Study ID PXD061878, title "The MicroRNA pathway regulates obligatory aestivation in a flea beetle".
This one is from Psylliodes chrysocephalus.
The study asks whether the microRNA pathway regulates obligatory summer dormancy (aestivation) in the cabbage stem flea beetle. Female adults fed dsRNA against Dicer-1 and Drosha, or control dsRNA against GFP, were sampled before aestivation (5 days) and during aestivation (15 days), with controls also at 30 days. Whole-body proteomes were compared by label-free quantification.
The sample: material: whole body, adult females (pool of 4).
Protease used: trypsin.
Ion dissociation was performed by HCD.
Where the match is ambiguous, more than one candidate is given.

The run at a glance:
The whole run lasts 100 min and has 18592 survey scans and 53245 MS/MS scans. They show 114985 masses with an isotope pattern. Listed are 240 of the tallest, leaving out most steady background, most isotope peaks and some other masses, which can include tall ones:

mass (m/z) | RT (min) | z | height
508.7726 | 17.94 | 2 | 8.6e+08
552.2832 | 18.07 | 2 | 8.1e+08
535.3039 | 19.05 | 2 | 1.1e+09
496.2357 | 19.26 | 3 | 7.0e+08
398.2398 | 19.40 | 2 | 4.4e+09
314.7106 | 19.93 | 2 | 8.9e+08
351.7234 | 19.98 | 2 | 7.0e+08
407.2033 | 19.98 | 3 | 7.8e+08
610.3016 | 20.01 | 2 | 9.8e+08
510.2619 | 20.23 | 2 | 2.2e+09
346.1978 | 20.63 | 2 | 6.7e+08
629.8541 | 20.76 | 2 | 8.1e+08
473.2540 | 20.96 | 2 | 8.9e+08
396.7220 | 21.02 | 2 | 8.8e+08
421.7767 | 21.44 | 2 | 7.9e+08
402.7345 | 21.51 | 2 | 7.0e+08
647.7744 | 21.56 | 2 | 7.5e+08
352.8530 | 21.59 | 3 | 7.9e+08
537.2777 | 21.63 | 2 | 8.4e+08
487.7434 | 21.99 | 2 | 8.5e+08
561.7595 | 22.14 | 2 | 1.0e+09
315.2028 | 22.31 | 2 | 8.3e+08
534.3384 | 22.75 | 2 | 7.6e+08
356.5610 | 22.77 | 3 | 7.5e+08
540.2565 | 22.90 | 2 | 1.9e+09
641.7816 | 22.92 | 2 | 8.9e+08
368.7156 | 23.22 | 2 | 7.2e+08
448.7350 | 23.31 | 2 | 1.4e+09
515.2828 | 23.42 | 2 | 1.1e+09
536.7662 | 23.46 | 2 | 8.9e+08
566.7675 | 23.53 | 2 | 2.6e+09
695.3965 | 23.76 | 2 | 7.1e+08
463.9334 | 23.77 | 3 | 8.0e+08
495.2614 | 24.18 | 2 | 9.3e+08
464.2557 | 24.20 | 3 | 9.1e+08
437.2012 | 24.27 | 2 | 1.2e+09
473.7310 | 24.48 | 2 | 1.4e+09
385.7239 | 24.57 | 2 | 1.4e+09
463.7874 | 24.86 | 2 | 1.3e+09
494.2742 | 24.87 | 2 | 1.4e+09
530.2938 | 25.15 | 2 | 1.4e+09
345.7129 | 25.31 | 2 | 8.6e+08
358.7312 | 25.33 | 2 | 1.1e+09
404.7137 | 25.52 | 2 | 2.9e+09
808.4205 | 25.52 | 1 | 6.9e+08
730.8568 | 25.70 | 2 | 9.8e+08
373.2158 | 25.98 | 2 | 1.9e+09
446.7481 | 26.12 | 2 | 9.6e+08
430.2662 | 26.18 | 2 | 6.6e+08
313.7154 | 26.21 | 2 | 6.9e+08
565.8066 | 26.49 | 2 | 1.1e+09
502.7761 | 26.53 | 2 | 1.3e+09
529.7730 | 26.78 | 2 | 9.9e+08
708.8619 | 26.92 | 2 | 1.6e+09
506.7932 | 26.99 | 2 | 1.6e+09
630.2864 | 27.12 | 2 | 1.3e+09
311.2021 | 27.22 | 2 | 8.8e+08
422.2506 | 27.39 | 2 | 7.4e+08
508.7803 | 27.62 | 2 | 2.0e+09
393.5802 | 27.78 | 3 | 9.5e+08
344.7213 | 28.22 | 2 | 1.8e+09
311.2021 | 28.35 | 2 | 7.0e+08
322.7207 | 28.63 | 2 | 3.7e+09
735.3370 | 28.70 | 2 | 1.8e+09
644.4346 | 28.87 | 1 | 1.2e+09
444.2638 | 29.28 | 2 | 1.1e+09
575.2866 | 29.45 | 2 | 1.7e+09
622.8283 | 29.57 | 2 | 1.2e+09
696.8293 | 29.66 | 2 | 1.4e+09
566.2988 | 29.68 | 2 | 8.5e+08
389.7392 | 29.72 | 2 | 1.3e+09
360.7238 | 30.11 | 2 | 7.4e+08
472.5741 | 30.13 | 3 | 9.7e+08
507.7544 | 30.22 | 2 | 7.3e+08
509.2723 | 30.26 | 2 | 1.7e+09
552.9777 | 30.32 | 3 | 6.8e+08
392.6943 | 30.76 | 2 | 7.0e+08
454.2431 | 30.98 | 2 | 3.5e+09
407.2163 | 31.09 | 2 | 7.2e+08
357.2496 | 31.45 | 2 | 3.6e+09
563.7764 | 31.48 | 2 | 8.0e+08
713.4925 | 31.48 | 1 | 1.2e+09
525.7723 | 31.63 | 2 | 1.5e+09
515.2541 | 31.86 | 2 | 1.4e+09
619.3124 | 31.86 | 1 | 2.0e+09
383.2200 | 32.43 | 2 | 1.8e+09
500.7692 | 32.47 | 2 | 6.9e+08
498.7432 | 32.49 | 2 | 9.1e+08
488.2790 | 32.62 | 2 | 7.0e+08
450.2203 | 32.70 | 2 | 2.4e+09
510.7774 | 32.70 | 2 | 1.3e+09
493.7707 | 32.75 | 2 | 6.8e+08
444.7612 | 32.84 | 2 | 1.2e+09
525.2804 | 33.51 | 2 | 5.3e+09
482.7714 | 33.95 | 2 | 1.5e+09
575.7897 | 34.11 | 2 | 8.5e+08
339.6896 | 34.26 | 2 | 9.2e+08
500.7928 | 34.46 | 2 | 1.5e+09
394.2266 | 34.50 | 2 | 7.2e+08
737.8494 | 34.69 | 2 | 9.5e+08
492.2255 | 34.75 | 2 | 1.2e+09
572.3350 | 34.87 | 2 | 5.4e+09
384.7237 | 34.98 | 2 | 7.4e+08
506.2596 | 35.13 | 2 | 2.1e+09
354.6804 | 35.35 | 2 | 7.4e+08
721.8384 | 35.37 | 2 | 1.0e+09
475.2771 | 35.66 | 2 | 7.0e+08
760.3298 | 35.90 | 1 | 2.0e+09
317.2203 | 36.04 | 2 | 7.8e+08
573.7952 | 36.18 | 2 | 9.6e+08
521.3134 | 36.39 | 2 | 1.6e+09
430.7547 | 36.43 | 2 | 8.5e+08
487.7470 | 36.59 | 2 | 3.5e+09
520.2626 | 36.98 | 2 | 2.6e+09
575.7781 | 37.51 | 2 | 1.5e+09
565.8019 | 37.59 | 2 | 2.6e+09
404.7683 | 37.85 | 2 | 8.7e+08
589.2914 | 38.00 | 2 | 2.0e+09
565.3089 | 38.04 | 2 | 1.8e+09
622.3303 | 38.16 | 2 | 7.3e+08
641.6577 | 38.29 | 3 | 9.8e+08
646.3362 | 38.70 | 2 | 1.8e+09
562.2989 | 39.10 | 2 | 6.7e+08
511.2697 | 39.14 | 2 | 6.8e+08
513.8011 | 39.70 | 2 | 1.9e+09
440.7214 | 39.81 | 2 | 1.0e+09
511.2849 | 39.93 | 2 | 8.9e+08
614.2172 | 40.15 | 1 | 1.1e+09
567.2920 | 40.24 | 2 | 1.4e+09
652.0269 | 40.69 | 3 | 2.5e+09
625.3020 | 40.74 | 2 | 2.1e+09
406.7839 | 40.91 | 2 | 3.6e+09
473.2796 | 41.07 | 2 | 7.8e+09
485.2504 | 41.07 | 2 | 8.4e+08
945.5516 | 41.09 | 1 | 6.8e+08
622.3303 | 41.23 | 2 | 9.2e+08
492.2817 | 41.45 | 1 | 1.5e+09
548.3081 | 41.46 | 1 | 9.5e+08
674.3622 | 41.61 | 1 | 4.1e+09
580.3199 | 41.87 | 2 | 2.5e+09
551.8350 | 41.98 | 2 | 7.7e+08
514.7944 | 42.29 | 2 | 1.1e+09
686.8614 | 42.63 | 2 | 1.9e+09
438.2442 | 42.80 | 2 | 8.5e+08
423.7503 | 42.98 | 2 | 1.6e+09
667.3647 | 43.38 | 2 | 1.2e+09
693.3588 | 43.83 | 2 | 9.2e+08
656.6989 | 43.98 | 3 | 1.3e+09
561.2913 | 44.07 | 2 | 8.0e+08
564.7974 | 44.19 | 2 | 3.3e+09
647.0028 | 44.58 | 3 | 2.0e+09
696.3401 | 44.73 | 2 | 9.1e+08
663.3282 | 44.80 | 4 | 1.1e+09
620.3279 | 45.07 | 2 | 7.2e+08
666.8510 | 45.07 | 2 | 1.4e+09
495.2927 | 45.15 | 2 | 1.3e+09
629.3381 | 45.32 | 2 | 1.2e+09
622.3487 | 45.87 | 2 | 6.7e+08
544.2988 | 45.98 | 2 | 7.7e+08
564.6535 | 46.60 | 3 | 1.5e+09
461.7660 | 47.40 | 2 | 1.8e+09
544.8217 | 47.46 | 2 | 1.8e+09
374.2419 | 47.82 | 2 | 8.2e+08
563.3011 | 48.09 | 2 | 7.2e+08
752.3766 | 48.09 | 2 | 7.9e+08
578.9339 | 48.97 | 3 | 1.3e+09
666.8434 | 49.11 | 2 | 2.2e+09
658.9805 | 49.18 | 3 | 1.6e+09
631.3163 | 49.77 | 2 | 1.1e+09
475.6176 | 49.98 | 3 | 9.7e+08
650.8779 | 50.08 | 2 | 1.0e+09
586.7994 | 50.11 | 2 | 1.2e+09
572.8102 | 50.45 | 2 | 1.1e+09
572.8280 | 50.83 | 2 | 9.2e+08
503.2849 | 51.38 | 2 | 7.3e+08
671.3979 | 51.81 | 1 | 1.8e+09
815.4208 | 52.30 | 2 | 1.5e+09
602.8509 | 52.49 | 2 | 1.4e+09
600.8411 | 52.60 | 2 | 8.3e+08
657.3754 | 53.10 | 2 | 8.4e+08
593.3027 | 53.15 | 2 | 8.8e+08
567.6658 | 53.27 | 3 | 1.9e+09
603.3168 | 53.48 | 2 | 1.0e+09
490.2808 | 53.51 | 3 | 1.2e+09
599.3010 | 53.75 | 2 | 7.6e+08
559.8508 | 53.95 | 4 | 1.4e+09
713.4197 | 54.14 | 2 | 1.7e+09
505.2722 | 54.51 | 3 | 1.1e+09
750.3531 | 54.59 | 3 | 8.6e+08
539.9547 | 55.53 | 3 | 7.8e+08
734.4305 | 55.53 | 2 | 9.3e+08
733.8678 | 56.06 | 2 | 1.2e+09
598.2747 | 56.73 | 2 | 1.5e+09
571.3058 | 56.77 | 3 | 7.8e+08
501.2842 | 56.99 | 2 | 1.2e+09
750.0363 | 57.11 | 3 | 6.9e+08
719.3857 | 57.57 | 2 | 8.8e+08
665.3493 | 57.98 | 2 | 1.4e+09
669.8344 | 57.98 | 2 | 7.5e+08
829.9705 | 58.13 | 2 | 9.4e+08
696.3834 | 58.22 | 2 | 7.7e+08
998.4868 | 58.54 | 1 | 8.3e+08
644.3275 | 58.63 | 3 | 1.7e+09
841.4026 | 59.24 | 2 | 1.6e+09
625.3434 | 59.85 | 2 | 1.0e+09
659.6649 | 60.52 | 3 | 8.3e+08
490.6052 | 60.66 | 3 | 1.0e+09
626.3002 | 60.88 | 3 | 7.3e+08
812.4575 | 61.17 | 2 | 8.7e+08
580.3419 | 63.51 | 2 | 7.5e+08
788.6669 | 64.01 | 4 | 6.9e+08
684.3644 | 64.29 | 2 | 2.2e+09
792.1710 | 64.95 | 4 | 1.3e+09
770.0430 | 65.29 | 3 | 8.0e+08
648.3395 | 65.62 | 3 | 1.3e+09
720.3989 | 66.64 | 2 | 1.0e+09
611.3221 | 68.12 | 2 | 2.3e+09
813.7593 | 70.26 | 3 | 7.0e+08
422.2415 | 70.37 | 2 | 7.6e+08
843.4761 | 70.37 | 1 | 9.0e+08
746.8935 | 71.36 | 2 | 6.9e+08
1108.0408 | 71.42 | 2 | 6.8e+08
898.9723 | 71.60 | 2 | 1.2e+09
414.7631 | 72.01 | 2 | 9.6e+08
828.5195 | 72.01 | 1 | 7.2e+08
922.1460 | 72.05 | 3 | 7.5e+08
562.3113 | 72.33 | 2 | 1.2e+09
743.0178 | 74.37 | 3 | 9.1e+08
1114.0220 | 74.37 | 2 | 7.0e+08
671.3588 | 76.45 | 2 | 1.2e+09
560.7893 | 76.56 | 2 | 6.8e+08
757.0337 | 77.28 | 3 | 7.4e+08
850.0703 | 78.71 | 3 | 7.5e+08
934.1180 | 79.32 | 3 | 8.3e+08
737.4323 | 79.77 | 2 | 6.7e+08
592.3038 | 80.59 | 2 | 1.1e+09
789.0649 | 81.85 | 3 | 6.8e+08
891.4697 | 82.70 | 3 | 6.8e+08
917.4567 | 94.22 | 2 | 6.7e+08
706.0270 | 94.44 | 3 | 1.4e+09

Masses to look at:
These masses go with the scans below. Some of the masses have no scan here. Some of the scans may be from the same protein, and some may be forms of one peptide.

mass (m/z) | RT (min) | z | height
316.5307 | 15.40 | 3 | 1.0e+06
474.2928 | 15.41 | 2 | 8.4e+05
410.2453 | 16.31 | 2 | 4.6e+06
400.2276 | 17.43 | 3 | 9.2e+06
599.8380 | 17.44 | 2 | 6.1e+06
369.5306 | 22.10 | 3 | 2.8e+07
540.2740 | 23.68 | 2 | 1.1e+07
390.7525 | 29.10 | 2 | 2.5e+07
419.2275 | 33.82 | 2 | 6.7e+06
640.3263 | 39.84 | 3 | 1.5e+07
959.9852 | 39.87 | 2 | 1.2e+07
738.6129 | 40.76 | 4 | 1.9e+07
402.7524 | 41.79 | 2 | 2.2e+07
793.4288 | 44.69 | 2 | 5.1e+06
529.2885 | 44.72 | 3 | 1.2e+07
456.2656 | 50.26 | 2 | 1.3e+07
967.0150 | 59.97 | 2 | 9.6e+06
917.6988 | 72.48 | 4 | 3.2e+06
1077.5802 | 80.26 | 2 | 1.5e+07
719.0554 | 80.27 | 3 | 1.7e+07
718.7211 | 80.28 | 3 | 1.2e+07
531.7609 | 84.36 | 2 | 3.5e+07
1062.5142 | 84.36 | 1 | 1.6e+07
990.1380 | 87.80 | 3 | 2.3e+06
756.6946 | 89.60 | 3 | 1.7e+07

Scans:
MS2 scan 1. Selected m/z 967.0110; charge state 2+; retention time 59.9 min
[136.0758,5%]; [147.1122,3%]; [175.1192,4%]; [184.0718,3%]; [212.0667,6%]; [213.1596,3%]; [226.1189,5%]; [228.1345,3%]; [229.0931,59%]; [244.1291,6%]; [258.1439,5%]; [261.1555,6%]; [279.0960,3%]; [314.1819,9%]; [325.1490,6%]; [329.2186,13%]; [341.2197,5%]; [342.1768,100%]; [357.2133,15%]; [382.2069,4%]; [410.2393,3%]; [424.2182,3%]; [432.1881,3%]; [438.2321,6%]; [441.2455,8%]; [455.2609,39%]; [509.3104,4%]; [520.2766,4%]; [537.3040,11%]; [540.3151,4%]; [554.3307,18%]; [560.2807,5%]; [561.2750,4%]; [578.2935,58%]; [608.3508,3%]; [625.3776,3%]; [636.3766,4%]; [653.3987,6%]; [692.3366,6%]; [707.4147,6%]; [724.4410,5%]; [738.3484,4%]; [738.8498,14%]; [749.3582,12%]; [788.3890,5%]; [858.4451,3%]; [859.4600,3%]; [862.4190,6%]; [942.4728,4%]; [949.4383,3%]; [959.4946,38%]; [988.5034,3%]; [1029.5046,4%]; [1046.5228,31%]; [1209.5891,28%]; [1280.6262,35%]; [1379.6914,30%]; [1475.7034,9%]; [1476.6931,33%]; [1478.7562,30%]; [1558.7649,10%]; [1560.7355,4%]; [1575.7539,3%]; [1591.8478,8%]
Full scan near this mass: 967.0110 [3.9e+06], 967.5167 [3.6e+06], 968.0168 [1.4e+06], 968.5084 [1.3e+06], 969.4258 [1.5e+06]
Candidate peptides:
#1 NNLIVVAYSPLGNPGYNK (0.99)
Protein: NADP-dependent oxidoreductase domain-containing protein (PSYICH_LOCUS2751, A0A9P0G968)
Identified fragments: 136.0758: imm. Y | 147.1122: y1 | 212.0667: b2-NH3 | 213.1596: int IV | 228.1345: int NL | 229.0931: b2 | 244.1291: y2-NH3 | 261.1555: y2 | 314.1819: a3 | 325.1490: b3-NH3 | 341.2197: int NLI | 342.1768: b3 | 382.2069: int PLGN | 424.2182: y3 | 432.1881: int NPGY | 438.2321: b4-NH3 | 455.2609: b4 | 537.3040: b5-NH3 | 554.3307: b5 | 578.2935: y5 | 636.3766: b6-NH3 | 653.3987: b6 | 692.3366: y6 | 707.4147: b7-NH3 | 724.4410: b7 | 749.3582: y7 | 942.4728: y9-NH3 | 959.4946: y9 | 1029.5046: y10-NH3 | 1046.5228: y10 | 1209.5891: y11 | 1280.6262: y12 | 1379.6914: y13 | 1478.7562: y14 | 1591.8478: y15

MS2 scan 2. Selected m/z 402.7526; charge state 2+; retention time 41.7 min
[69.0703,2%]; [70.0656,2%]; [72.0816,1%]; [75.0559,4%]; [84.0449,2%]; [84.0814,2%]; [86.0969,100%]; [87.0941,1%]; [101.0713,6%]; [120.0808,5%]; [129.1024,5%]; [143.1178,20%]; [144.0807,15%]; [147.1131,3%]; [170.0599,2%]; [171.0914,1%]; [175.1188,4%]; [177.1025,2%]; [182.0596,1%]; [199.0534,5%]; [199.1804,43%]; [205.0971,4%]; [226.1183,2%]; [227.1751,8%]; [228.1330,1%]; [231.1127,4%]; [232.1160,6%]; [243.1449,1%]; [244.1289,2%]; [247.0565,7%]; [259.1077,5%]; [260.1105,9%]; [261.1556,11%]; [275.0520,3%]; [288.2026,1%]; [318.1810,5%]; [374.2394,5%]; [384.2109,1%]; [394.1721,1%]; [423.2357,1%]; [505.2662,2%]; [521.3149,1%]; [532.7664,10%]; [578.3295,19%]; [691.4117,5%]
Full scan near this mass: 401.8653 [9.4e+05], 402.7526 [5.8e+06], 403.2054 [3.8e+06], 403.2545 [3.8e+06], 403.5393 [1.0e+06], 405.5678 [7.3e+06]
Candidate peptides:
#1 LLGFLNK (0.98)
Protein: Alpha-tubulin N-acetyltransferase (PSYICH_LOCUS12028, A0A9P0D1J2)
Identified fragments: 84.0814: imm. K-NH3 | 86.0969: imm. L/I | 120.0808: imm. F | 129.1024: y1-H2O | 147.1131: y1 | 177.1025: int GF-CO | 199.1804: a2 | 205.0971: int GF | 227.1751: b2 | 228.1330: int LN | 243.1449: y2-H2O | 244.1289: y2-NH3 | 261.1556: y2 | 318.1810: int LGF | 374.2394: y3 | 578.3295: y5 | 691.4117: y6

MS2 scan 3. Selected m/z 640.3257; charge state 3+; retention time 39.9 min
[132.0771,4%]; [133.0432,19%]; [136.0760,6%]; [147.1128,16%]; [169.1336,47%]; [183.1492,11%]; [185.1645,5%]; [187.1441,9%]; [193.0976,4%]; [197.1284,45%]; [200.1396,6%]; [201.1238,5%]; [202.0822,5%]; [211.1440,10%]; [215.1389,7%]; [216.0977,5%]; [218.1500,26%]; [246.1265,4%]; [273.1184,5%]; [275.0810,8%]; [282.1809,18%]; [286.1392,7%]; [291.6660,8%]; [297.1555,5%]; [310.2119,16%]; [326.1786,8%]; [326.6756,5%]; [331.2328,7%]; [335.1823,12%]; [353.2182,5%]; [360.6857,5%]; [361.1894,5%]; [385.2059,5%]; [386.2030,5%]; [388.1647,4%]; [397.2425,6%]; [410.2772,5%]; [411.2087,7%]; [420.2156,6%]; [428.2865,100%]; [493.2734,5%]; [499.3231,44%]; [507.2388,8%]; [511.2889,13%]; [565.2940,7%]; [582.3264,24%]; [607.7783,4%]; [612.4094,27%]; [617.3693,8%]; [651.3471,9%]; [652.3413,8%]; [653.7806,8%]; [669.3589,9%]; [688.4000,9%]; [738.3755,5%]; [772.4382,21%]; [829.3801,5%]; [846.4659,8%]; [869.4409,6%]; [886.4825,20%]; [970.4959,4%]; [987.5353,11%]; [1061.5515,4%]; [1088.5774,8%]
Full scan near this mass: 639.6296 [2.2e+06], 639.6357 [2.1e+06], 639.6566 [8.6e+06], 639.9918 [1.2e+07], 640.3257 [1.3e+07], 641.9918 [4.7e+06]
Candidate peptides:
#1 VGEVVN(deam)QMGSASAAAQGLTK (0.35)
#2 VGEVVNQMGSASAAAQGLTK at M+1 (0.30)
#3 VGEVVNQ(deam)MGSASAAAQGLTK (0.10)
Protein: Alpha-tubulin N-acetyltransferase (PSYICH_LOCUS12028, A0A9P0D1J2), if the peptide is right
Identified fragments for the leading candidate: 147.1128: y1 | 201.1238: y4-NH3++ | 286.1392: b3 | 385.2059: b4 | 617.3693: y6 | 688.4000: y7 | 846.4659: y9 | 1061.5515: y12

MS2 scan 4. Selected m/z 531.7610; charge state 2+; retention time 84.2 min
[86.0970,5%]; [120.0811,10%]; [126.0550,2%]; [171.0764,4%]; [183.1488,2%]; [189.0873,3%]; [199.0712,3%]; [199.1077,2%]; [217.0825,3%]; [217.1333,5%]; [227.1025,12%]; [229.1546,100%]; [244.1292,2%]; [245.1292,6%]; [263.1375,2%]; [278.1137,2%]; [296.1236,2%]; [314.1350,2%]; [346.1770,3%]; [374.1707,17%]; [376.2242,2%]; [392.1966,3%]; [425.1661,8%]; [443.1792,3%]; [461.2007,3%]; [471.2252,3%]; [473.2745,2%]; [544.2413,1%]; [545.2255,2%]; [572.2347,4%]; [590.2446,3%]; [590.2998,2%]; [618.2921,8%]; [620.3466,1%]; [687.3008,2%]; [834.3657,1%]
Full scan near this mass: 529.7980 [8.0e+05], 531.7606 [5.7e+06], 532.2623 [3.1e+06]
Candidate peptides:
#1 ESPEFPFPL (0.99)
Protein: NADP-dependent oxidoreductase domain-containing protein (PSYICH_LOCUS2751, A0A9P0G968)
Identified fragments: 86.0970: imm. L/I | 120.0811: imm. F | 189.0873: a2 | 199.0712: b2-H2O | 199.1077: int PE-CO | 217.0825: b2 | 217.1333: int FP-CO | 227.1025: int PE | 229.1546: y2 | 245.1292: int FP | 296.1236: b3-H2O | 314.1350: b3 | 374.1707: int PEF | 376.2242: y3 | 392.1966: int FPF | 425.1661: b4-H2O | 443.1792: b4 | 461.2007: int SPEF | 471.2252: int PEFP | 473.2745: y4 | 572.2347: b5-H2O | 590.2446: b5 | 618.2921: int PEFPF | 620.3466: y5 | 687.3008: b6 | 834.3657: b7

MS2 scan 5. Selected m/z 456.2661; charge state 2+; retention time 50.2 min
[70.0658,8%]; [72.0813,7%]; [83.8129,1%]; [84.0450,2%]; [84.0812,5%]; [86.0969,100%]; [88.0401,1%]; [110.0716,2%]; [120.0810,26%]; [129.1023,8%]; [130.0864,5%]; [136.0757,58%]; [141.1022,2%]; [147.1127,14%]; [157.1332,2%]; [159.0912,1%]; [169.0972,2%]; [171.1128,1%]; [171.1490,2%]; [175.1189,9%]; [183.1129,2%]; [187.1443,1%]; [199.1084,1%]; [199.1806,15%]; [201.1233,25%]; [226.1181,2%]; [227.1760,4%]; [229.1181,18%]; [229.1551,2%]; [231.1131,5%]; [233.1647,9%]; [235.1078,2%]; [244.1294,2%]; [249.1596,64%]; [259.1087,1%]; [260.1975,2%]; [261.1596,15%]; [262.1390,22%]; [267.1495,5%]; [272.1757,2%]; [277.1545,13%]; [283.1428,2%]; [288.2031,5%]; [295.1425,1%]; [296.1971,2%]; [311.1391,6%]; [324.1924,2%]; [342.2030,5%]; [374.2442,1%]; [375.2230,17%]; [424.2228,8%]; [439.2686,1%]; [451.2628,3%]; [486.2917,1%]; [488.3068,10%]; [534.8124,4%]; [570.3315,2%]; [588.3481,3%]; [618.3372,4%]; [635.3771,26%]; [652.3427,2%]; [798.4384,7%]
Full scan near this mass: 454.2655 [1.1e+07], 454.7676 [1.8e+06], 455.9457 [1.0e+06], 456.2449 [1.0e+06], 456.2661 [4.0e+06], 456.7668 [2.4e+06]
Candidate peptides:
#1 LYFLIDK (0.99)
Protein: Alpha-tubulin N-acetyltransferase (PSYICH_LOCUS12028, A0A9P0D1J2)
Identified fragments: 84.0812: imm. K-NH3 | 86.0969: imm. L/I | 88.0401: imm. D | 120.0810: imm. F | 129.1023: y1-H2O | 130.0864: y1-NH3 | 136.0757: imm. Y | 147.1127: y1 | 199.1806: int LI-CO | 201.1233: int ID-CO | 227.1760: int LI | 229.1181: int ID | 233.1647: int FL-CO | 244.1294: y2-H2O | 249.1596: a2 | 261.1596: int FL | 262.1390: y2 | 277.1545: b2 | 283.1428: int YF-CO | 311.1391: int YF | 342.2030: int LID | 374.2442: int FLI | 375.2230: y3 | 424.2228: b3 | 488.3068: y4 | 635.3771: y5 | 798.4384: y6

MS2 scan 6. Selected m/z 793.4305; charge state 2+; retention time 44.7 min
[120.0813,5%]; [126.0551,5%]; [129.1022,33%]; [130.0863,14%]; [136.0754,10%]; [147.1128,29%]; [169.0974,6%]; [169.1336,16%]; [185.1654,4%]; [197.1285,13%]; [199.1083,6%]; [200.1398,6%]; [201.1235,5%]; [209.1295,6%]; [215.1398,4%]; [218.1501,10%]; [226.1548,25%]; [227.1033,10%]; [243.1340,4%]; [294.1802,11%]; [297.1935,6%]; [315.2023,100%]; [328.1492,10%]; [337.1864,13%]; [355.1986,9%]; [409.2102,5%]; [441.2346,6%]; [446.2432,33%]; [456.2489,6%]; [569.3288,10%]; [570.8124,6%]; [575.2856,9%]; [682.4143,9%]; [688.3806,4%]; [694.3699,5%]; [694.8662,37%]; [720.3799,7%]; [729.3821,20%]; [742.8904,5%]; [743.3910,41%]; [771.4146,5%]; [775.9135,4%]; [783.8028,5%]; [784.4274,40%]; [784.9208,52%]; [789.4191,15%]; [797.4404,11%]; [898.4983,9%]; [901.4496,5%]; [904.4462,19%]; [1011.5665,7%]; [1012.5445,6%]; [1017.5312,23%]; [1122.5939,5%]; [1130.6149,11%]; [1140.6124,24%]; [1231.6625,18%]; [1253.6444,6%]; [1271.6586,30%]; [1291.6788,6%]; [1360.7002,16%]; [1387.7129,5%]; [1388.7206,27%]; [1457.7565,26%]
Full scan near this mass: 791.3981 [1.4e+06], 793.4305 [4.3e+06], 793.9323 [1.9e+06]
Candidate peptides:
#1 KPETLLDTIEMPAK (0.99)
Protein: Regucalcin (PSYICH_LOCUS7004, A0A9P0CTA7)
Identified fragments: 129.1022: y1-H2O | 130.0863: y1-NH3 | 147.1128: y1 | 169.0974: int PA | 197.1285: int TL-H2O | 199.1083: int PE-CO | 200.1398: y2-H2O | 201.1235: y2-NH3 | 209.1295: b2-NH3 | 215.1398: int TL | 218.1501: y2 | 226.1548: b2 | 227.1033: int PE | 243.1340: int IE | 297.1935: y3-H2O | 315.2023: y3 | 328.1492: int PET | 337.1864: b3-H2O | 355.1986: b3 | 441.2346: b8-NH3++ | 446.2432: y4 | 456.2489: b4 | 569.3288: b5 | 570.8124: b10++ | 575.2856: y5 | 682.4143: b6 | 720.3799: b13++ | 729.3821: y13++ | 771.4146: y7-H2O | 784.4274: p-H2O++ | 784.9208: p-NH3++ | 789.4191: y7 | 797.4404: b7 | 898.4983: b8 | 904.4462: y8 | 1011.5665: b9 | 1017.5312: y9 | 1122.5939: b10-H2O | 1130.6149: y10 | 1140.6124: b10 | 1231.6625: y11 | 1253.6444: b11-H2O | 1271.6586: b11 | 1360.7002: y12 | 1457.7565: y13

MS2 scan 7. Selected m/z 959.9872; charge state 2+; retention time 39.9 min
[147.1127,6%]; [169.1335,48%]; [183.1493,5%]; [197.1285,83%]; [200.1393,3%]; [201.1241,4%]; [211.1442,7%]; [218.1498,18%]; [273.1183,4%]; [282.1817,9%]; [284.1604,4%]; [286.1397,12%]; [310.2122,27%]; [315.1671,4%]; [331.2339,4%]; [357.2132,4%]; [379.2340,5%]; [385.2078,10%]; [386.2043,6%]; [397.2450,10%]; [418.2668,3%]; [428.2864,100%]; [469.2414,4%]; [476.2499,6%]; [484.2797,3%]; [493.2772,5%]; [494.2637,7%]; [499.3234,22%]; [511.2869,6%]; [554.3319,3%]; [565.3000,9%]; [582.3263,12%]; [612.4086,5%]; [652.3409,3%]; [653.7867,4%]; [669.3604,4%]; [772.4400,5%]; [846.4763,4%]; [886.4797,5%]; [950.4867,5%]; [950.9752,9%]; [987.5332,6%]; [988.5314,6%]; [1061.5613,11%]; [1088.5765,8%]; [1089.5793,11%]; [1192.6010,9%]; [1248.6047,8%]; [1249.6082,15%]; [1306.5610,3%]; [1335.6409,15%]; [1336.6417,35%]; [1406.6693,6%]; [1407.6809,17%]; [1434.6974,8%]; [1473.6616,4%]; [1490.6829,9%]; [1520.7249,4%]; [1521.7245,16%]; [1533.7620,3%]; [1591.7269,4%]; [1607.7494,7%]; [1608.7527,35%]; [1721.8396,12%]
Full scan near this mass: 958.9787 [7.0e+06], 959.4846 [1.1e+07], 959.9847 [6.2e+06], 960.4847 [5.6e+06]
Candidate peptides:
#1 VGEVVNQMGSASAAAQGLTK at M+1 (0.75)
Protein: Alpha-tubulin N-acetyltransferase (PSYICH_LOCUS12028, A0A9P0D1J2), if the peptide is right
Identified fragments: 147.1127: y1 | 286.1397: b3 | 357.2132: a4 | 385.2078: b4 | 418.2668: y4 | 484.2797: b5 | 494.2637: y11-NH3++ | 846.4763: y9 | 950.4867: p-H2O++ | 950.9752: p-NH3++ | 1061.5613: y12 | 1192.6010: y13 | 1434.6974: y15 | 1533.7620: y16

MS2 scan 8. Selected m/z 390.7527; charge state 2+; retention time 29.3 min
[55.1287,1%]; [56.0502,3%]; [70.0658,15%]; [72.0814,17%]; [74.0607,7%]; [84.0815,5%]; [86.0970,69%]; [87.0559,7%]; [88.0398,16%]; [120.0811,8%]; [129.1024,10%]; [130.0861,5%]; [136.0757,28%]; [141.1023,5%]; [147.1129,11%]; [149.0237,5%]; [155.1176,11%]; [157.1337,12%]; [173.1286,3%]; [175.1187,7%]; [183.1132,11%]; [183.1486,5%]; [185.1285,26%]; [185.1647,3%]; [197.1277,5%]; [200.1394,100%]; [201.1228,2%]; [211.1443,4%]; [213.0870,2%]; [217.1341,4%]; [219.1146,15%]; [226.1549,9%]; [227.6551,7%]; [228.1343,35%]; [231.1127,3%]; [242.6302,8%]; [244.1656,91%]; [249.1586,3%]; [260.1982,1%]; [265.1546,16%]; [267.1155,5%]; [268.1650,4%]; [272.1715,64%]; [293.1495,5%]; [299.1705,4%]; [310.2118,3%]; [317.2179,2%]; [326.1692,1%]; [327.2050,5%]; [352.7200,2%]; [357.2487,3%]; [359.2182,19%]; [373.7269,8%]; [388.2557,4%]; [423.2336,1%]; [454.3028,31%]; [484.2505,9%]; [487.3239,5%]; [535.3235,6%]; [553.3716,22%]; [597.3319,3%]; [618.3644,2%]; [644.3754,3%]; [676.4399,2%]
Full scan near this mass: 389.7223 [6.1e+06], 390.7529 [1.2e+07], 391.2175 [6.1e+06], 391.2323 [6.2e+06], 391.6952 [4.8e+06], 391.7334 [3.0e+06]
Candidate peptides:
#1 NIVPIPK (0.95)
Protein: NADP-dependent oxidoreductase domain-containing protein (PSYICH_LOCUS2751, A0A9P0G968)
Identified fragments: 70.0658: imm. P | 72.0814: imm. V | 84.0815: imm. K-NH3 | 86.0970: imm. L/I | 87.0559: a1 | 129.1024: y1-H2O | 130.0861: y1-NH3 | 147.1129: y1 | 183.1486: int PI-CO | 197.1277: int VP | 200.1394: a2 | 211.1443: int PI | 226.1549: y2-H2O | 227.6551: y4++ | 228.1343: b2 | 244.1656: y2 | 310.2118: int IVP | 327.2050: b3 | 357.2487: y3 | 454.3028: y4 | 553.3716: y5

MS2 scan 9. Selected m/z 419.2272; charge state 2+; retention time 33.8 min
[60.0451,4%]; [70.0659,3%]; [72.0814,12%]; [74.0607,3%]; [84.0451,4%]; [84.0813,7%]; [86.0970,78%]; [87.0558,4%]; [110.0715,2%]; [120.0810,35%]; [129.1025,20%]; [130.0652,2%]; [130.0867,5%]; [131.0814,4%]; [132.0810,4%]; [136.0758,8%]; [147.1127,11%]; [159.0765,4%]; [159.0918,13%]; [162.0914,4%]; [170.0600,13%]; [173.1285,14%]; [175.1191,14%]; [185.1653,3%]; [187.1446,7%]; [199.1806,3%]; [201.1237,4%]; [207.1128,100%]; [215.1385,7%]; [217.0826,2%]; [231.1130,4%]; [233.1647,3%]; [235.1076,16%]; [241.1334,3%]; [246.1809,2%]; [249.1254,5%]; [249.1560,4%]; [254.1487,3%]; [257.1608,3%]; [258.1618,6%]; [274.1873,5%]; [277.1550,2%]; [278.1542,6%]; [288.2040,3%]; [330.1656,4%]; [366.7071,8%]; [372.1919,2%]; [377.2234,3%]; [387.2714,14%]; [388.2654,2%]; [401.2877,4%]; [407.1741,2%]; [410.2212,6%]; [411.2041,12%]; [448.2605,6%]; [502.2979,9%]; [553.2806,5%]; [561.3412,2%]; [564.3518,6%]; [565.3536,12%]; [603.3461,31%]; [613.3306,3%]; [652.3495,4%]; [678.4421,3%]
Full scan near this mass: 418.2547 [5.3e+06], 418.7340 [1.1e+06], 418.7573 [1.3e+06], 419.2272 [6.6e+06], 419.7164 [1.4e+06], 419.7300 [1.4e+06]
Candidate peptides:
#1 SFTDLVR (0.99)
Protein: LIM zinc-binding domain-containing protein (PSYICH_LOCUS2982, A0A9P0CG62)
Identified fragments: 60.0451: a1 | 72.0814: imm. V | 74.0607: imm. T | 86.0970: imm. L/I | 120.0810: imm. F | 175.1191: y1 | 207.1128: a2 | 217.0826: int TD | 231.1130: int FT-H2O | 235.1076: b2 | 249.1254: int FT | 257.1608: y2-NH3 | 274.1873: y2 | 330.1656: int TDL | 366.7071: y6-H2O++ | 387.2714: y3 | 410.2212: p-H2O++ | 502.2979: y4 | 603.3461: y5

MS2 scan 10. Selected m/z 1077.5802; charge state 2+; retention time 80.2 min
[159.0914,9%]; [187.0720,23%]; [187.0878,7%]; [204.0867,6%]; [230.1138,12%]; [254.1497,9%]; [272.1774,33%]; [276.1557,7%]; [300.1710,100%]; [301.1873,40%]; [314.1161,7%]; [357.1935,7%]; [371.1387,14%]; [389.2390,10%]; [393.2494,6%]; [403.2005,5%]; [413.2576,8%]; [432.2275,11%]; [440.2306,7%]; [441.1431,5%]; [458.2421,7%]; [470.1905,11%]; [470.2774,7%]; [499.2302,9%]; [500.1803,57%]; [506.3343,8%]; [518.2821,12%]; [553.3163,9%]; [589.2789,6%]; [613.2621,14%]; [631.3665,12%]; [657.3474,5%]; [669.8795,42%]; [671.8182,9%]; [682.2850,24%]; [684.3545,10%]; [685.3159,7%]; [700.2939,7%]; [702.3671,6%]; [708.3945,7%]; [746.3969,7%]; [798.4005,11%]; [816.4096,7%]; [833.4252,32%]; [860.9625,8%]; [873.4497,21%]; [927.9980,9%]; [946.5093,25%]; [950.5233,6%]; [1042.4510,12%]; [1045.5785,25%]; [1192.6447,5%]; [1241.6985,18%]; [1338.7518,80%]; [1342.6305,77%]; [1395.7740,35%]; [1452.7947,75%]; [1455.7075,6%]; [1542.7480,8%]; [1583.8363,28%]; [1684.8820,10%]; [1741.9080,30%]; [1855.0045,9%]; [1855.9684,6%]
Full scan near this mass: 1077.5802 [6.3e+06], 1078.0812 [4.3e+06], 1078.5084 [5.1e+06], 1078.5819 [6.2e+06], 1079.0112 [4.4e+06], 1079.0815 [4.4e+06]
Candidate peptides:
#1 LWIGTMGGPPVVISDIELEK (0.99)
Protein: Regucalcin (PSYICH_LOCUS7004, A0A9P0CTA7)
Identified fragments: 159.0914: imm. W | 272.1774: a2 | 276.1557: y2 | 300.1710: b2 | 357.1935: int WIG | 389.2390: y3 | 393.2494: int PPVV | 403.2005: int IGTM | 413.2576: b3 | 458.2421: int WIGT | 470.2774: b4 | 506.3343: int PPVVI | 518.2821: y4 | 553.3163: b5-H2O | 631.3665: y5 | 669.8795: y12++ | 684.3545: b6-H2O | 702.3671: b6 | 746.3969: y6 | 798.4005: b8-H2O | 816.4096: b8 | 833.4252: y7 | 927.9980: y18++ | 946.5093: y8 | 1045.5785: y9 | 1241.6985: y11 | 1338.7518: y12 | 1395.7740: y13 | 1452.7947: y14 | 1583.8363: y15 | 1684.8820: y16 | 1741.9080: y17 | 1855.0045: y18

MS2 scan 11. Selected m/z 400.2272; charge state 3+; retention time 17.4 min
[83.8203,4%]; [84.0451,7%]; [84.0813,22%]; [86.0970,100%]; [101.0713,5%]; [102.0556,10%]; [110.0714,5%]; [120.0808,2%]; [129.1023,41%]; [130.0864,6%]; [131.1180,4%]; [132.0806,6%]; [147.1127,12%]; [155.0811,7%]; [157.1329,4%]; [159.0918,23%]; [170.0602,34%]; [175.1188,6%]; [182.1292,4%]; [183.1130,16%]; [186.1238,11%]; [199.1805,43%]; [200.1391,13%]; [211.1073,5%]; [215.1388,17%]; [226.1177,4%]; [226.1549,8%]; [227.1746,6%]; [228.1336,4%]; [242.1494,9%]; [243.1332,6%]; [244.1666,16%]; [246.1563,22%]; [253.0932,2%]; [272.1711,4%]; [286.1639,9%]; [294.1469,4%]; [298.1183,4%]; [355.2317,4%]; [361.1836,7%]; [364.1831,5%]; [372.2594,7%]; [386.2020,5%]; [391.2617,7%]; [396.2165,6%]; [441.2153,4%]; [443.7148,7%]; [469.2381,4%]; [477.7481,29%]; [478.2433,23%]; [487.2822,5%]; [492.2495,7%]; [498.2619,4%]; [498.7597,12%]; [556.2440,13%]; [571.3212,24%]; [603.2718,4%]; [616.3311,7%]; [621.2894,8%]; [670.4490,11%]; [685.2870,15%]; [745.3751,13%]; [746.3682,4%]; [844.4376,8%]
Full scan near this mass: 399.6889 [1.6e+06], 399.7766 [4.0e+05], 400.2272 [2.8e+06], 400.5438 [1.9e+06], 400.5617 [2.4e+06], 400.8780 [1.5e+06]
Candidate peptides:
#1 LIQVEEDKPK (0.99)
Protein: Regucalcin (PSYICH_LOCUS7004, A0A9P0CTA7)
Identified fragments: 84.0451: imm. E-H2O | 84.0813: imm. K-NH3 | 86.0970: imm. L/I | 101.0713: imm. Q | 102.0556: imm. E | 129.1023: y1-H2O | 130.0864: y1-NH3 | 147.1127: y1 | 199.1805: a2 | 226.1549: y2-H2O | 227.1746: b2 | 244.1666: y2 | 355.2317: b3 | 364.1831: y6-H2O++ | 372.2594: y3 | 477.7481: y8-H2O++ | 478.2433: y8-NH3++ | 487.2822: y4 | 616.3311: y5 | 745.3751: y6 | 844.4376: y7

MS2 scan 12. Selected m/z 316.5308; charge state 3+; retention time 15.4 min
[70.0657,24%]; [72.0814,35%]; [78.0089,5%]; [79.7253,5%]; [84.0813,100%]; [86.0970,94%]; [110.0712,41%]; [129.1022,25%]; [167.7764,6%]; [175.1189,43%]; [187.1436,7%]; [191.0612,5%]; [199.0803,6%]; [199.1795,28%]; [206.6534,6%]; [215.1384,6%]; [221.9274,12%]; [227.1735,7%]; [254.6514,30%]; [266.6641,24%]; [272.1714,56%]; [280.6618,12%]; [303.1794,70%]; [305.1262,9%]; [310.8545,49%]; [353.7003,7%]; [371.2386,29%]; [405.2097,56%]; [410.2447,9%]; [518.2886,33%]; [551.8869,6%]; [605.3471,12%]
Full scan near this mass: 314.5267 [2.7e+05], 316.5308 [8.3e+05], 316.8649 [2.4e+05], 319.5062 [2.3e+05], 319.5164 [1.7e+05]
Candidate peptides:
#1 KLTPHVPR (0.99)
Protein: Regucalcin (PSYICH_LOCUS7004, A0A9P0CTA7)
Identified fragments: 70.0657: imm. P | 72.0814: imm. V | 84.0813: imm. K-NH3 | 86.0970: imm. L/I | 110.0712: imm. H | 175.1189: y1 | 187.1436: int LT-CO | 215.1384: int LT | 254.6514: y4++ | 272.1714: y2 | 280.6618: b5-NH3++ | 303.1794: y5++ | 310.8545: p-NH3+++ | 353.7003: y6++ | 371.2386: y3 | 410.2447: y7++ | 605.3471: y5

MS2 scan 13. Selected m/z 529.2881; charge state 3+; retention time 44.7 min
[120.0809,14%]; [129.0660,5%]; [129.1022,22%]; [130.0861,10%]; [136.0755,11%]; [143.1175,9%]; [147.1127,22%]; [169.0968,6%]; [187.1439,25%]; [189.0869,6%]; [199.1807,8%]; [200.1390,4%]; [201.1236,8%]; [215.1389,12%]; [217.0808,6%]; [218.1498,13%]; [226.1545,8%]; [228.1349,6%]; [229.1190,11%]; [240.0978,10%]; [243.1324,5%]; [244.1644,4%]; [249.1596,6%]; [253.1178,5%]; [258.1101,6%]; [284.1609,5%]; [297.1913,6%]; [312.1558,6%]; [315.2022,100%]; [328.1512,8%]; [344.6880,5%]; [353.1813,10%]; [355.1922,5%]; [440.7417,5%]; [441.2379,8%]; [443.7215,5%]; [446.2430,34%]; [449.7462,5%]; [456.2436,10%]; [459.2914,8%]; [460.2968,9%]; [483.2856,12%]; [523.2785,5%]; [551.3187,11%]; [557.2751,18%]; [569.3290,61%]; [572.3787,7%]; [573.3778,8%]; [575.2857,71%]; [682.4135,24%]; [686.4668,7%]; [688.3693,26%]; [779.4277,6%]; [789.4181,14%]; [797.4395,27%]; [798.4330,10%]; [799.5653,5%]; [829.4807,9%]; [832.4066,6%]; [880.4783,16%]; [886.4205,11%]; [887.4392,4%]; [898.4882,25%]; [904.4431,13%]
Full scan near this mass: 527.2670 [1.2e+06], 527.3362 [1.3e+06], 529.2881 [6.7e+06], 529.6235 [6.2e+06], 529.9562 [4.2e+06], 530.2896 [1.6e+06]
The same neutral mass as scan 6, in a different charge state and at about the same time. Recurring here: that scan's b8, y1, y2, y3, y4, y5, y7 and y8.
Candidate peptides:
#1 KPETLLDTIEMPAK (0.99)
Protein: Regucalcin (PSYICH_LOCUS7004, A0A9P0CTA7)
Identified fragments: 129.1022: y1-H2O | 130.0861: y1-NH3 | 147.1127: y1 | 169.0968: b3-H2O++ | 187.1439: int TL-CO | 189.0869: int DT-CO | 200.1390: y2-H2O | 201.1236: y2-NH3 | 215.1389: int TL | 217.0808: int DT | 218.1498: y2 | 226.1545: b2 | 229.1190: int LD | 243.1324: int IE | 297.1913: y3-H2O | 315.2022: y3 | 328.1512: int PET | 344.6880: y6++ | 440.7417: b8-H2O++ | 441.2379: b8-NH3++ | 443.7215: y8-H2O++ | 446.2430: y4 | 449.7462: b8++ | 456.2436: b4 | 551.3187: b5-H2O | 557.2751: y5-H2O | 569.3290: b5 | 575.2857: y5 | 682.4135: b6 | 688.3693: y6 | 779.4277: b7-H2O | 789.4181: y7 | 797.4395: b7 | 880.4783: b8-H2O | 898.4882: b8 | 904.4431: y8

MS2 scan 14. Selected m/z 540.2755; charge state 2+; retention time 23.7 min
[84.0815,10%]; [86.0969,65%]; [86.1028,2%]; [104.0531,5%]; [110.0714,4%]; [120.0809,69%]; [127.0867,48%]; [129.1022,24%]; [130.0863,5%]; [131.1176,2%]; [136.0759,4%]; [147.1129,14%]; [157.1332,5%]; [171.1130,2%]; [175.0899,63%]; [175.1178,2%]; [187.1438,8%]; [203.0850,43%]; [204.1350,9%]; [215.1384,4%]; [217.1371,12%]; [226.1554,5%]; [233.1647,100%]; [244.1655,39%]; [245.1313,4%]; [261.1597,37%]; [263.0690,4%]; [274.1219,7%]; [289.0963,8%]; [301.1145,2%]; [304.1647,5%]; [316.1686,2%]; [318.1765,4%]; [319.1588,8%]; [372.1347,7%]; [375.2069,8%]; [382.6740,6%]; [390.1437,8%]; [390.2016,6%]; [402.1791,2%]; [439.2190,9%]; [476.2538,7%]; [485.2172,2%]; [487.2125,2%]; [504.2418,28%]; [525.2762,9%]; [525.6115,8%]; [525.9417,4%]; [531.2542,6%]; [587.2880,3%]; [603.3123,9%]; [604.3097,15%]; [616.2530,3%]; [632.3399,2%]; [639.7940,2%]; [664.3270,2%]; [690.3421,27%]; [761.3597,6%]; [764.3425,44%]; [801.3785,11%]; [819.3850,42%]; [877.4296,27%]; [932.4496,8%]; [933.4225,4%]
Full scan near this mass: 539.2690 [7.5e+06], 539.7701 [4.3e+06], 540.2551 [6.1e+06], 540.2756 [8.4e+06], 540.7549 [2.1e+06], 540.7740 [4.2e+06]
Candidate peptides:
#1 FLESVGQDGK (0.90)
Protein: NADP-dependent oxidoreductase domain-containing protein (PSYICH_LOCUS2751, A0A9P0G968)
Identified fragments: 84.0815: imm. K-NH3 | 86.0969: imm. L/I | 120.0809: imm. F | 129.1022: y1-H2O | 130.0863: y1-NH3 | 147.1129: y1 | 204.1350: y2 | 233.1647: a2 | 261.1597: b2 | 301.1145: int GQD | 319.1588: y3 | 390.2016: b3 | 487.2125: y5-NH3 | 504.2418: y5 | 603.3123: y6 | 690.3421: y7 | 801.3785: y8-H2O | 819.3850: y8 | 933.4225: b9
Looks chimeric with: AMIC(cam)QTMPK, charge 2, m/z 540.26; its peaks: 203.0850: b2 | 244.1655: y2 | 316.1686: b3 | 375.2069: y3 | 476.2538: y4 | 604.3097: y5 | 764.3425: y6 | 877.4296: y7

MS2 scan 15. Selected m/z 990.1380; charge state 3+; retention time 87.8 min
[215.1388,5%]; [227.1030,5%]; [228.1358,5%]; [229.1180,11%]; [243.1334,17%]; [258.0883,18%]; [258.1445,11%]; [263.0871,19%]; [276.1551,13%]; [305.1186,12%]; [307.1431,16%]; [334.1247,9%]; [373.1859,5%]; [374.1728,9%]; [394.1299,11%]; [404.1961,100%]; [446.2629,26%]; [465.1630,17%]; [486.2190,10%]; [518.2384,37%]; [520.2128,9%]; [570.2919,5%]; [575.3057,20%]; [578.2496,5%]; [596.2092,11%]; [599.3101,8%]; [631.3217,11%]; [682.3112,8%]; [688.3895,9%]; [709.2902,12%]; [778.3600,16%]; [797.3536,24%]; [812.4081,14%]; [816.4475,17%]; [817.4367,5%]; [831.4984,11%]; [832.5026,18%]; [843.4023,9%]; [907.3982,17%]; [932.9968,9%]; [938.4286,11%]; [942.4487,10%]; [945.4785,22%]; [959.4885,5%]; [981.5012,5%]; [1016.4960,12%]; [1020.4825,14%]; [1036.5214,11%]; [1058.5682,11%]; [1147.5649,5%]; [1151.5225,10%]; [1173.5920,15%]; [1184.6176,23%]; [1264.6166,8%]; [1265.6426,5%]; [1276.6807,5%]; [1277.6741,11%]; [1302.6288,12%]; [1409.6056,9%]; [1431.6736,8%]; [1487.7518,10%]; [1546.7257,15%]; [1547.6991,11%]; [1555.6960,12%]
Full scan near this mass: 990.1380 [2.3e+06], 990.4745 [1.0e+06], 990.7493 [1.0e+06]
Candidate peptides:
#1 IEENLNVFDFSLDEEDLEQLEGLEK at M+1 (0.99)
Protein: NADP-dependent oxidoreductase domain-containing protein (PSYICH_LOCUS2751, A0A9P0G968)
Identified fragments: 215.1388: a2 | 243.1334: b2 | 258.1445: y2-H2O | 276.1551: y2 | 446.2629: y4 | 486.2190: b4 | 575.3057: y5 | 599.3101: b5 | 688.3895: y6 | 812.4081: b7 | 816.4475: y7 | 938.4286: y16-H2O++ | 942.4487: b8-NH3 | 945.4785: y8 | 959.4885: b8 | 1058.5682: y9 | 1173.5920: y10 | 1302.6288: y11 | 1431.6736: y12 | 1546.7257: y13

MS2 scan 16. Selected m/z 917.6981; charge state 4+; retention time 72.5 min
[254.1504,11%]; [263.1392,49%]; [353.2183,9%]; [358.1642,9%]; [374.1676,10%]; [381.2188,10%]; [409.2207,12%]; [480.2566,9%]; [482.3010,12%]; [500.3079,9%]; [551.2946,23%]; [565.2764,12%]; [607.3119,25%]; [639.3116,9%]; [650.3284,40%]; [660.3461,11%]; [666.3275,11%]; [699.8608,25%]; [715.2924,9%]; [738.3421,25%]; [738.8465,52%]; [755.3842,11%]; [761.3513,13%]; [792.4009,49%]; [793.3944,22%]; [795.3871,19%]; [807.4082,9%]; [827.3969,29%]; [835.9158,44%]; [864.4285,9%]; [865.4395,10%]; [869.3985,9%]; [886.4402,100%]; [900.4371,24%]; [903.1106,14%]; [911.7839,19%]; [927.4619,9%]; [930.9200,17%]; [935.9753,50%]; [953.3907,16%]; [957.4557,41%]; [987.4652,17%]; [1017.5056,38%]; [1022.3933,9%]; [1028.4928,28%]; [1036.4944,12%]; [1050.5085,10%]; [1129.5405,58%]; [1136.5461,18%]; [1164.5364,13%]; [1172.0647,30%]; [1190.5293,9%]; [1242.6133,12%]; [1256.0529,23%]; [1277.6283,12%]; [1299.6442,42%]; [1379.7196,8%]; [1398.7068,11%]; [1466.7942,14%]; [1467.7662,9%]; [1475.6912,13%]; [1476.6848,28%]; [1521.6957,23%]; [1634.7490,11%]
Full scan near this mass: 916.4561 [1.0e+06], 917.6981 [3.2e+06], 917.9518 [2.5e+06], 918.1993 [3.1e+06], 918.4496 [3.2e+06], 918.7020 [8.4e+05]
Candidate peptides:
#1 IISSVC(cam)FGGENLDELYVTSGQVGITAGPHDGATFR (0.99)
Protein: Regucalcin (PSYICH_LOCUS7004, A0A9P0CTA7)
Identified fragments: 263.1392: int YV | 358.1642: int LDE | 374.1676: int TSGQ | 482.3010: b5-H2O | 500.3079: b5 | 551.2946: y5 | 565.2764: y11++ | 650.3284: y13++ | 660.3461: b6 | 666.3275: y6 | 699.8608: y14++ | 755.3842: y15-NH3++ | 792.4009: y16++ | 807.4082: b7 | 827.3969: y17-NH3++ | 835.9158: y17++ | 864.4285: b8 | 865.4395: b8 iso1 | 886.4402: y18++ | 900.4371: y8 | 927.4619: y19-NH3++ | 935.9753: y19++ | 957.4557: y9 | 1017.5056: y20++ | 1028.4928: y10 | 1129.5405: y11 | 1136.5461: a11 | 1164.5364: b11 | 1242.6133: y12 | 1277.6283: b12 | 1299.6442: y13 | 1398.7068: y14 | 1521.6957: b14

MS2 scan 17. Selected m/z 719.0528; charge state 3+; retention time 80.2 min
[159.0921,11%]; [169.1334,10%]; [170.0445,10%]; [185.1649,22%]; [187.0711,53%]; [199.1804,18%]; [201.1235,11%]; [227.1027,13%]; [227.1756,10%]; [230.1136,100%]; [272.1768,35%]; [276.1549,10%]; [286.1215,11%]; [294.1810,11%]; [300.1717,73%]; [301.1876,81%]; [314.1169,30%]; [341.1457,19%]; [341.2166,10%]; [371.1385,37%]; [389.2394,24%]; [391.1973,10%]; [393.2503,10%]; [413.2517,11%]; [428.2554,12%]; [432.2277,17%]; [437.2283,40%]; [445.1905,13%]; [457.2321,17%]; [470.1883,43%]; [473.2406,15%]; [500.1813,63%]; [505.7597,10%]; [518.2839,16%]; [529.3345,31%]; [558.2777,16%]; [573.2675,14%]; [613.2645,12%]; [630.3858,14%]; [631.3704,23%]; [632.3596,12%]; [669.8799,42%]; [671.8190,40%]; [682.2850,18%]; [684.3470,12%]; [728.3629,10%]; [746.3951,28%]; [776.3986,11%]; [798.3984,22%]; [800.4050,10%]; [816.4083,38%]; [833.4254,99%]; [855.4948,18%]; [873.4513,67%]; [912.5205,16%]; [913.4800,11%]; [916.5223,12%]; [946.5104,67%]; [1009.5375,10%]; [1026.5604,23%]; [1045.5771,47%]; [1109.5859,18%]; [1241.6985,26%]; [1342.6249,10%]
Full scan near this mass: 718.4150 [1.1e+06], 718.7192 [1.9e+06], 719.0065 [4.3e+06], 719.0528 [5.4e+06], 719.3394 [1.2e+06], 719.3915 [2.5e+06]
Candidate peptides:
#1 LWIGTMGGPPVVISDIELEK at M+1 (0.99)
Protein: Regucalcin (PSYICH_LOCUS7004, A0A9P0CTA7)
Identified fragments: 159.0921: imm. W | 272.1768: a2 | 276.1549: y2 | 294.1810: int PPV | 300.1717: b2 | 389.2394: y3 | 393.2503: int PPVV | 413.2517: b3 | 445.1905: int SDIE | 518.2839: y4 | 631.3704: y5 | 669.8799: y12++ | 684.3470: b6-H2O | 746.3951: y6 | 798.3984: b8-H2O | 816.4083: b8 | 833.4254: y7 | 946.5104: y8 | 1045.5771: y9 | 1109.5859: b11 | 1241.6985: y11

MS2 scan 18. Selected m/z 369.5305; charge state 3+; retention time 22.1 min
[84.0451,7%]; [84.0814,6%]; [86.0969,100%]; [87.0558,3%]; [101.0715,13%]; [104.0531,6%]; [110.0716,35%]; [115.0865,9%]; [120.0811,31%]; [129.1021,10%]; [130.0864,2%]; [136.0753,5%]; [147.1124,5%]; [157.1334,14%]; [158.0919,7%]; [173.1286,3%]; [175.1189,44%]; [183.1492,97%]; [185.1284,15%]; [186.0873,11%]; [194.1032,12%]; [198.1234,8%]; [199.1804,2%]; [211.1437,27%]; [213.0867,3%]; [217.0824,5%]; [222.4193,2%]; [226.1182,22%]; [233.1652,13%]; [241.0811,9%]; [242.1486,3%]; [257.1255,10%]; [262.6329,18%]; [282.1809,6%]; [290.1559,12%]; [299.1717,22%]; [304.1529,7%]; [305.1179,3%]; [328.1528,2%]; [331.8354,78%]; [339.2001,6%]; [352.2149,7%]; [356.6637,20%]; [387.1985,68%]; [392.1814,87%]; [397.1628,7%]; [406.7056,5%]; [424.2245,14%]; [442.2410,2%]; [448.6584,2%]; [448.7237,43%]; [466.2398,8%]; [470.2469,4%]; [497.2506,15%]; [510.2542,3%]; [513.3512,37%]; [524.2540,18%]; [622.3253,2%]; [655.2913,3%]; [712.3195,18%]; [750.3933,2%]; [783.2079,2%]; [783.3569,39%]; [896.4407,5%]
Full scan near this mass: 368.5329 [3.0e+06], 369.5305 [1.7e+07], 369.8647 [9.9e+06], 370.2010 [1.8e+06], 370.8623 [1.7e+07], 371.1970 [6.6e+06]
Candidate peptides:
#1 LPIAGMHPDR (0.99)
Protein: NADP-dependent oxidoreductase domain-containing protein (PSYICH_LOCUS2751, A0A9P0G968)
Identified fragments: 86.0969: imm. L/I | 104.0531: imm. M | 110.0716: imm. H | 157.1334: int IA-CO | 158.0919: y1-NH3 | 175.1189: y1 | 183.1492: a2 | 185.1284: int IA | 194.1032: y3++ | 211.1437: b2 | 213.0867: int PD | 242.1486: int IAG | 262.6329: y4++ | 282.1809: int PIA | 328.1528: y5++ | 331.8354: y9+++ | 339.2001: int PIAG | 356.6637: y6++ | 387.1985: y3 | 392.1814: y7++ | 397.1628: int AGMH | 448.7237: y8++ | 470.2469: int PIAGM | 497.2506: y9++ | 524.2540: y4 | 655.2913: y5 | 712.3195: y6 | 783.3569: y7 | 896.4407: y8

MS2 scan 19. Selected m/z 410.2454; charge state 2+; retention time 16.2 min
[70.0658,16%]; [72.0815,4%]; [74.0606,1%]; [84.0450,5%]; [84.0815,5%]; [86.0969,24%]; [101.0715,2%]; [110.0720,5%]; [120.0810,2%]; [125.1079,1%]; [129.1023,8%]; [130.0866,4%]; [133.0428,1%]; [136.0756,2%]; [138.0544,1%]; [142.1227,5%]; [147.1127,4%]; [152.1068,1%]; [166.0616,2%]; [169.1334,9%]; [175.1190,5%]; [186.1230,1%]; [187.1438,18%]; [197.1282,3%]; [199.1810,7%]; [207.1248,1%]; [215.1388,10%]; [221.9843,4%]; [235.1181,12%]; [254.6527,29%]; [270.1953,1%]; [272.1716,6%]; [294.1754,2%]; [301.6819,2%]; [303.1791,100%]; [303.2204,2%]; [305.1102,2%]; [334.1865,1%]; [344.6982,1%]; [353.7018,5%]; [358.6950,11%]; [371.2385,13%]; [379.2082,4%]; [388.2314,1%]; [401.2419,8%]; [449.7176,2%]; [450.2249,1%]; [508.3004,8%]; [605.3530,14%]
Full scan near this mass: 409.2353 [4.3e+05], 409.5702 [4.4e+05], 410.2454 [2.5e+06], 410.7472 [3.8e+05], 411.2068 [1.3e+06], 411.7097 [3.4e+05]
Compared with scan 12, the neutral mass is about 128.09 Da lighter. The peaks in common include that scan's y1, y2, y3, y4++, y5, y5++ and y6++.
Candidate peptides:
#1 LTPHVPR (0.99)
Protein: Regucalcin (PSYICH_LOCUS7004, A0A9P0CTA7)
Identified fragments: 70.0658: imm. P | 72.0815: imm. V | 74.0606: imm. T | 86.0969: imm. L/I | 110.0720: imm. H | 175.1190: y1 | 187.1438: a2 | 197.1282: b2-H2O | 207.1248: int PH-CO | 215.1388: b2 | 235.1181: int PH | 254.6527: y4++ | 272.1716: y2 | 303.1791: y5++ | 334.1865: int PHV | 344.6982: y6-H2O++ | 353.7018: y6++ | 371.2385: y3 | 401.2419: p-H2O++ | 508.3004: y4 | 605.3530: y5

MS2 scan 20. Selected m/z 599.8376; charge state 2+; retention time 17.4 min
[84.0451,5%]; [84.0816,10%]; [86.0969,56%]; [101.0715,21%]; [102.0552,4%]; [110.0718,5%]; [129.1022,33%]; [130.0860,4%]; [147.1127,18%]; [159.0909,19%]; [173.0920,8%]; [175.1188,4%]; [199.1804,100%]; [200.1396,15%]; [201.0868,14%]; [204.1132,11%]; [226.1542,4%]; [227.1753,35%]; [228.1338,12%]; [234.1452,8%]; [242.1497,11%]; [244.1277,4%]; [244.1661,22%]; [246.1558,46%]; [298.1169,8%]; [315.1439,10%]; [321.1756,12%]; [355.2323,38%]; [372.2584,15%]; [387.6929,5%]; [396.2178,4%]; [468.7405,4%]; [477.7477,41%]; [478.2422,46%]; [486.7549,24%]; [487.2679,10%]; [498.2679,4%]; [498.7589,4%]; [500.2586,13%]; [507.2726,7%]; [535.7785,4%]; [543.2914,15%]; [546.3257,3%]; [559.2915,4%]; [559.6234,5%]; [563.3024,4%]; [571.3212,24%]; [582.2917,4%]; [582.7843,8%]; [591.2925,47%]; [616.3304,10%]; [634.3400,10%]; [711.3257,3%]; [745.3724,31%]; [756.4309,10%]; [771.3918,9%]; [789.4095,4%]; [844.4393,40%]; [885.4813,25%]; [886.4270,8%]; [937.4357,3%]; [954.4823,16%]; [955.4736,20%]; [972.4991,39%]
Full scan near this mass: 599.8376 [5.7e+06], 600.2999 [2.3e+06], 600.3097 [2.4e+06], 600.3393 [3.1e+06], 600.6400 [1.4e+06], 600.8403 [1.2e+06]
The same neutral mass as scan 11, at another charge and at about the same time. The peaks in common include scan 11's b2, b3, y1, y2, y3, y5, y6 and y7.
Candidate peptides:
#1 LIQVEEDKPK (0.99)
Protein: Regucalcin (PSYICH_LOCUS7004, A0A9P0CTA7)
Identified fragments: 84.0451: imm. E-H2O | 84.0816: imm. K-NH3 | 86.0969: imm. L/I | 101.0715: imm. Q | 102.0552: imm. E | 129.1022: y1-H2O | 130.0860: y1-NH3 | 147.1127: y1 | 199.1804: a2 | 200.1396: int QV-CO | 226.1542: y2-H2O | 227.1753: b2 | 228.1338: int QV | 242.1497: int IQ | 244.1277: int DK | 244.1661: y2 | 355.2323: b3 | 372.2584: y3 | 477.7477: y8-H2O++ | 478.2422: y8-NH3++ | 486.7549: y8++ | 543.2914: y9++ | 616.3304: y5 | 745.3724: y6 | 844.4393: y7 | 954.4823: y8-H2O | 955.4736: y8-NH3 | 972.4991: y8
Looks chimeric with: EALDHAIESSK, charge 2, m/z 600.30; its peaks: 201.0868: b2 | 234.1452: y2 | 321.1756: y3 | 563.3024: y5 | 634.3400: y6 | 886.4270: y8

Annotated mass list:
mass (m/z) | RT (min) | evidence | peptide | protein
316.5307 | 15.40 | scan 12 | KLTPHVPR | Regucalcin (A0A9P0CTA7)
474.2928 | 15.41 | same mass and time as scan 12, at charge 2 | KLTPHVPR | Regucalcin (A0A9P0CTA7)
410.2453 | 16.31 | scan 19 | LTPHVPR | Regucalcin (A0A9P0CTA7)
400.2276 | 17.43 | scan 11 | LIQVEEDKPK | Regucalcin (A0A9P0CTA7)
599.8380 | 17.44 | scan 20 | LIQVEEDKPK | Regucalcin (A0A9P0CTA7)
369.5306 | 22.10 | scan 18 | LPIAGMHPDR | NADP-dependent oxidoreductase domain-containing protein (A0A9P0G968)
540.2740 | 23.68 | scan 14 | FLESVGQDGK | NADP-dependent oxidoreductase domain-containing protein (A0A9P0G968)
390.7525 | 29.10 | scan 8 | NIVPIPK | NADP-dependent oxidoreductase domain-containing protein (A0A9P0G968)
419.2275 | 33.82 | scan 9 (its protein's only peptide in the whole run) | SFTDLVR | LIM zinc-binding domain-containing protein (A0A9P0CG62) (rests on one peptide)
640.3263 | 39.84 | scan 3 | VGEVVN(deam)QMGSASAAAQGLTK (only a guess) | Alpha-tubulin N-acetyltransferase (A0A9P0D1J2), if the peptide is right
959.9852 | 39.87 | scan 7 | VGEVVNQMGSASAAAQGLTK at M+1 (uncertain) | Alpha-tubulin N-acetyltransferase (A0A9P0D1J2), if the peptide is right
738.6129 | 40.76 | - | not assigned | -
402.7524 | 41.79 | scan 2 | LLGFLNK | Alpha-tubulin N-acetyltransferase (A0A9P0D1J2)
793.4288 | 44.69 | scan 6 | KPETLLDTIEMPAK | Regucalcin (A0A9P0CTA7)
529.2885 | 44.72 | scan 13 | KPETLLDTIEMPAK | Regucalcin (A0A9P0CTA7)
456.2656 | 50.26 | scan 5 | LYFLIDK | Alpha-tubulin N-acetyltransferase (A0A9P0D1J2)
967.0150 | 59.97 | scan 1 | NNLIVVAYSPLGNPGYNK | NADP-dependent oxidoreductase domain-containing protein (A0A9P0G968)
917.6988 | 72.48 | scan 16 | IISSVC(cam)FGGENLDELYVTSGQVGITAGPHDGATFR | Regucalcin (A0A9P0CTA7)
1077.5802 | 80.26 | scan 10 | LWIGTMGGPPVVISDIELEK | Regucalcin (A0A9P0CTA7)
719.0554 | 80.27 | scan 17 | LWIGTMGGPPVVISDIELEK at M+1 | Regucalcin (A0A9P0CTA7)
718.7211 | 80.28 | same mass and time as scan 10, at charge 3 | LWIGTMGGPPVVISDIELEK | Regucalcin (A0A9P0CTA7)
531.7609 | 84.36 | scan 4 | ESPEFPFPL | NADP-dependent oxidoreductase domain-containing protein (A0A9P0G968)
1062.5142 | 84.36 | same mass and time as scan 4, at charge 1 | ESPEFPFPL | NADP-dependent oxidoreductase domain-containing protein (A0A9P0G968)
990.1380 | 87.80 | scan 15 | IEENLNVFDFSLDEEDLEQLEGLEK at M+1 | NADP-dependent oxidoreductase domain-containing protein (A0A9P0G968)
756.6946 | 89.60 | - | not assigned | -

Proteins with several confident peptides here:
- Scans 1, 4, 8, 14, 15 and 18: 6 peptides of NADP-dependent oxidoreductase domain-containing protein (PSYICH_LOCUS2751, A0A9P0G968). These scans cover residues 82-91, 202-229, 263-269, 276-300 and 317-325 of its 325 residues.
- Scans 2 and 5: 2 peptides of Alpha-tubulin N-acetyltransferase (PSYICH_LOCUS12028, A0A9P0D1J2). These scans cover residues 75-81 and 160-166 of its 862 residues. Scans 3 and 7 may belong here too.
- Scans 6, 10, 11, 12, 13, 16, 17, 19 and 20: 6 peptides of Regucalcin (PSYICH_LOCUS7004, A0A9P0CTA7). These scans cover residues 95-104, 118-137, 147-154 and 238-286 of its 302 residues.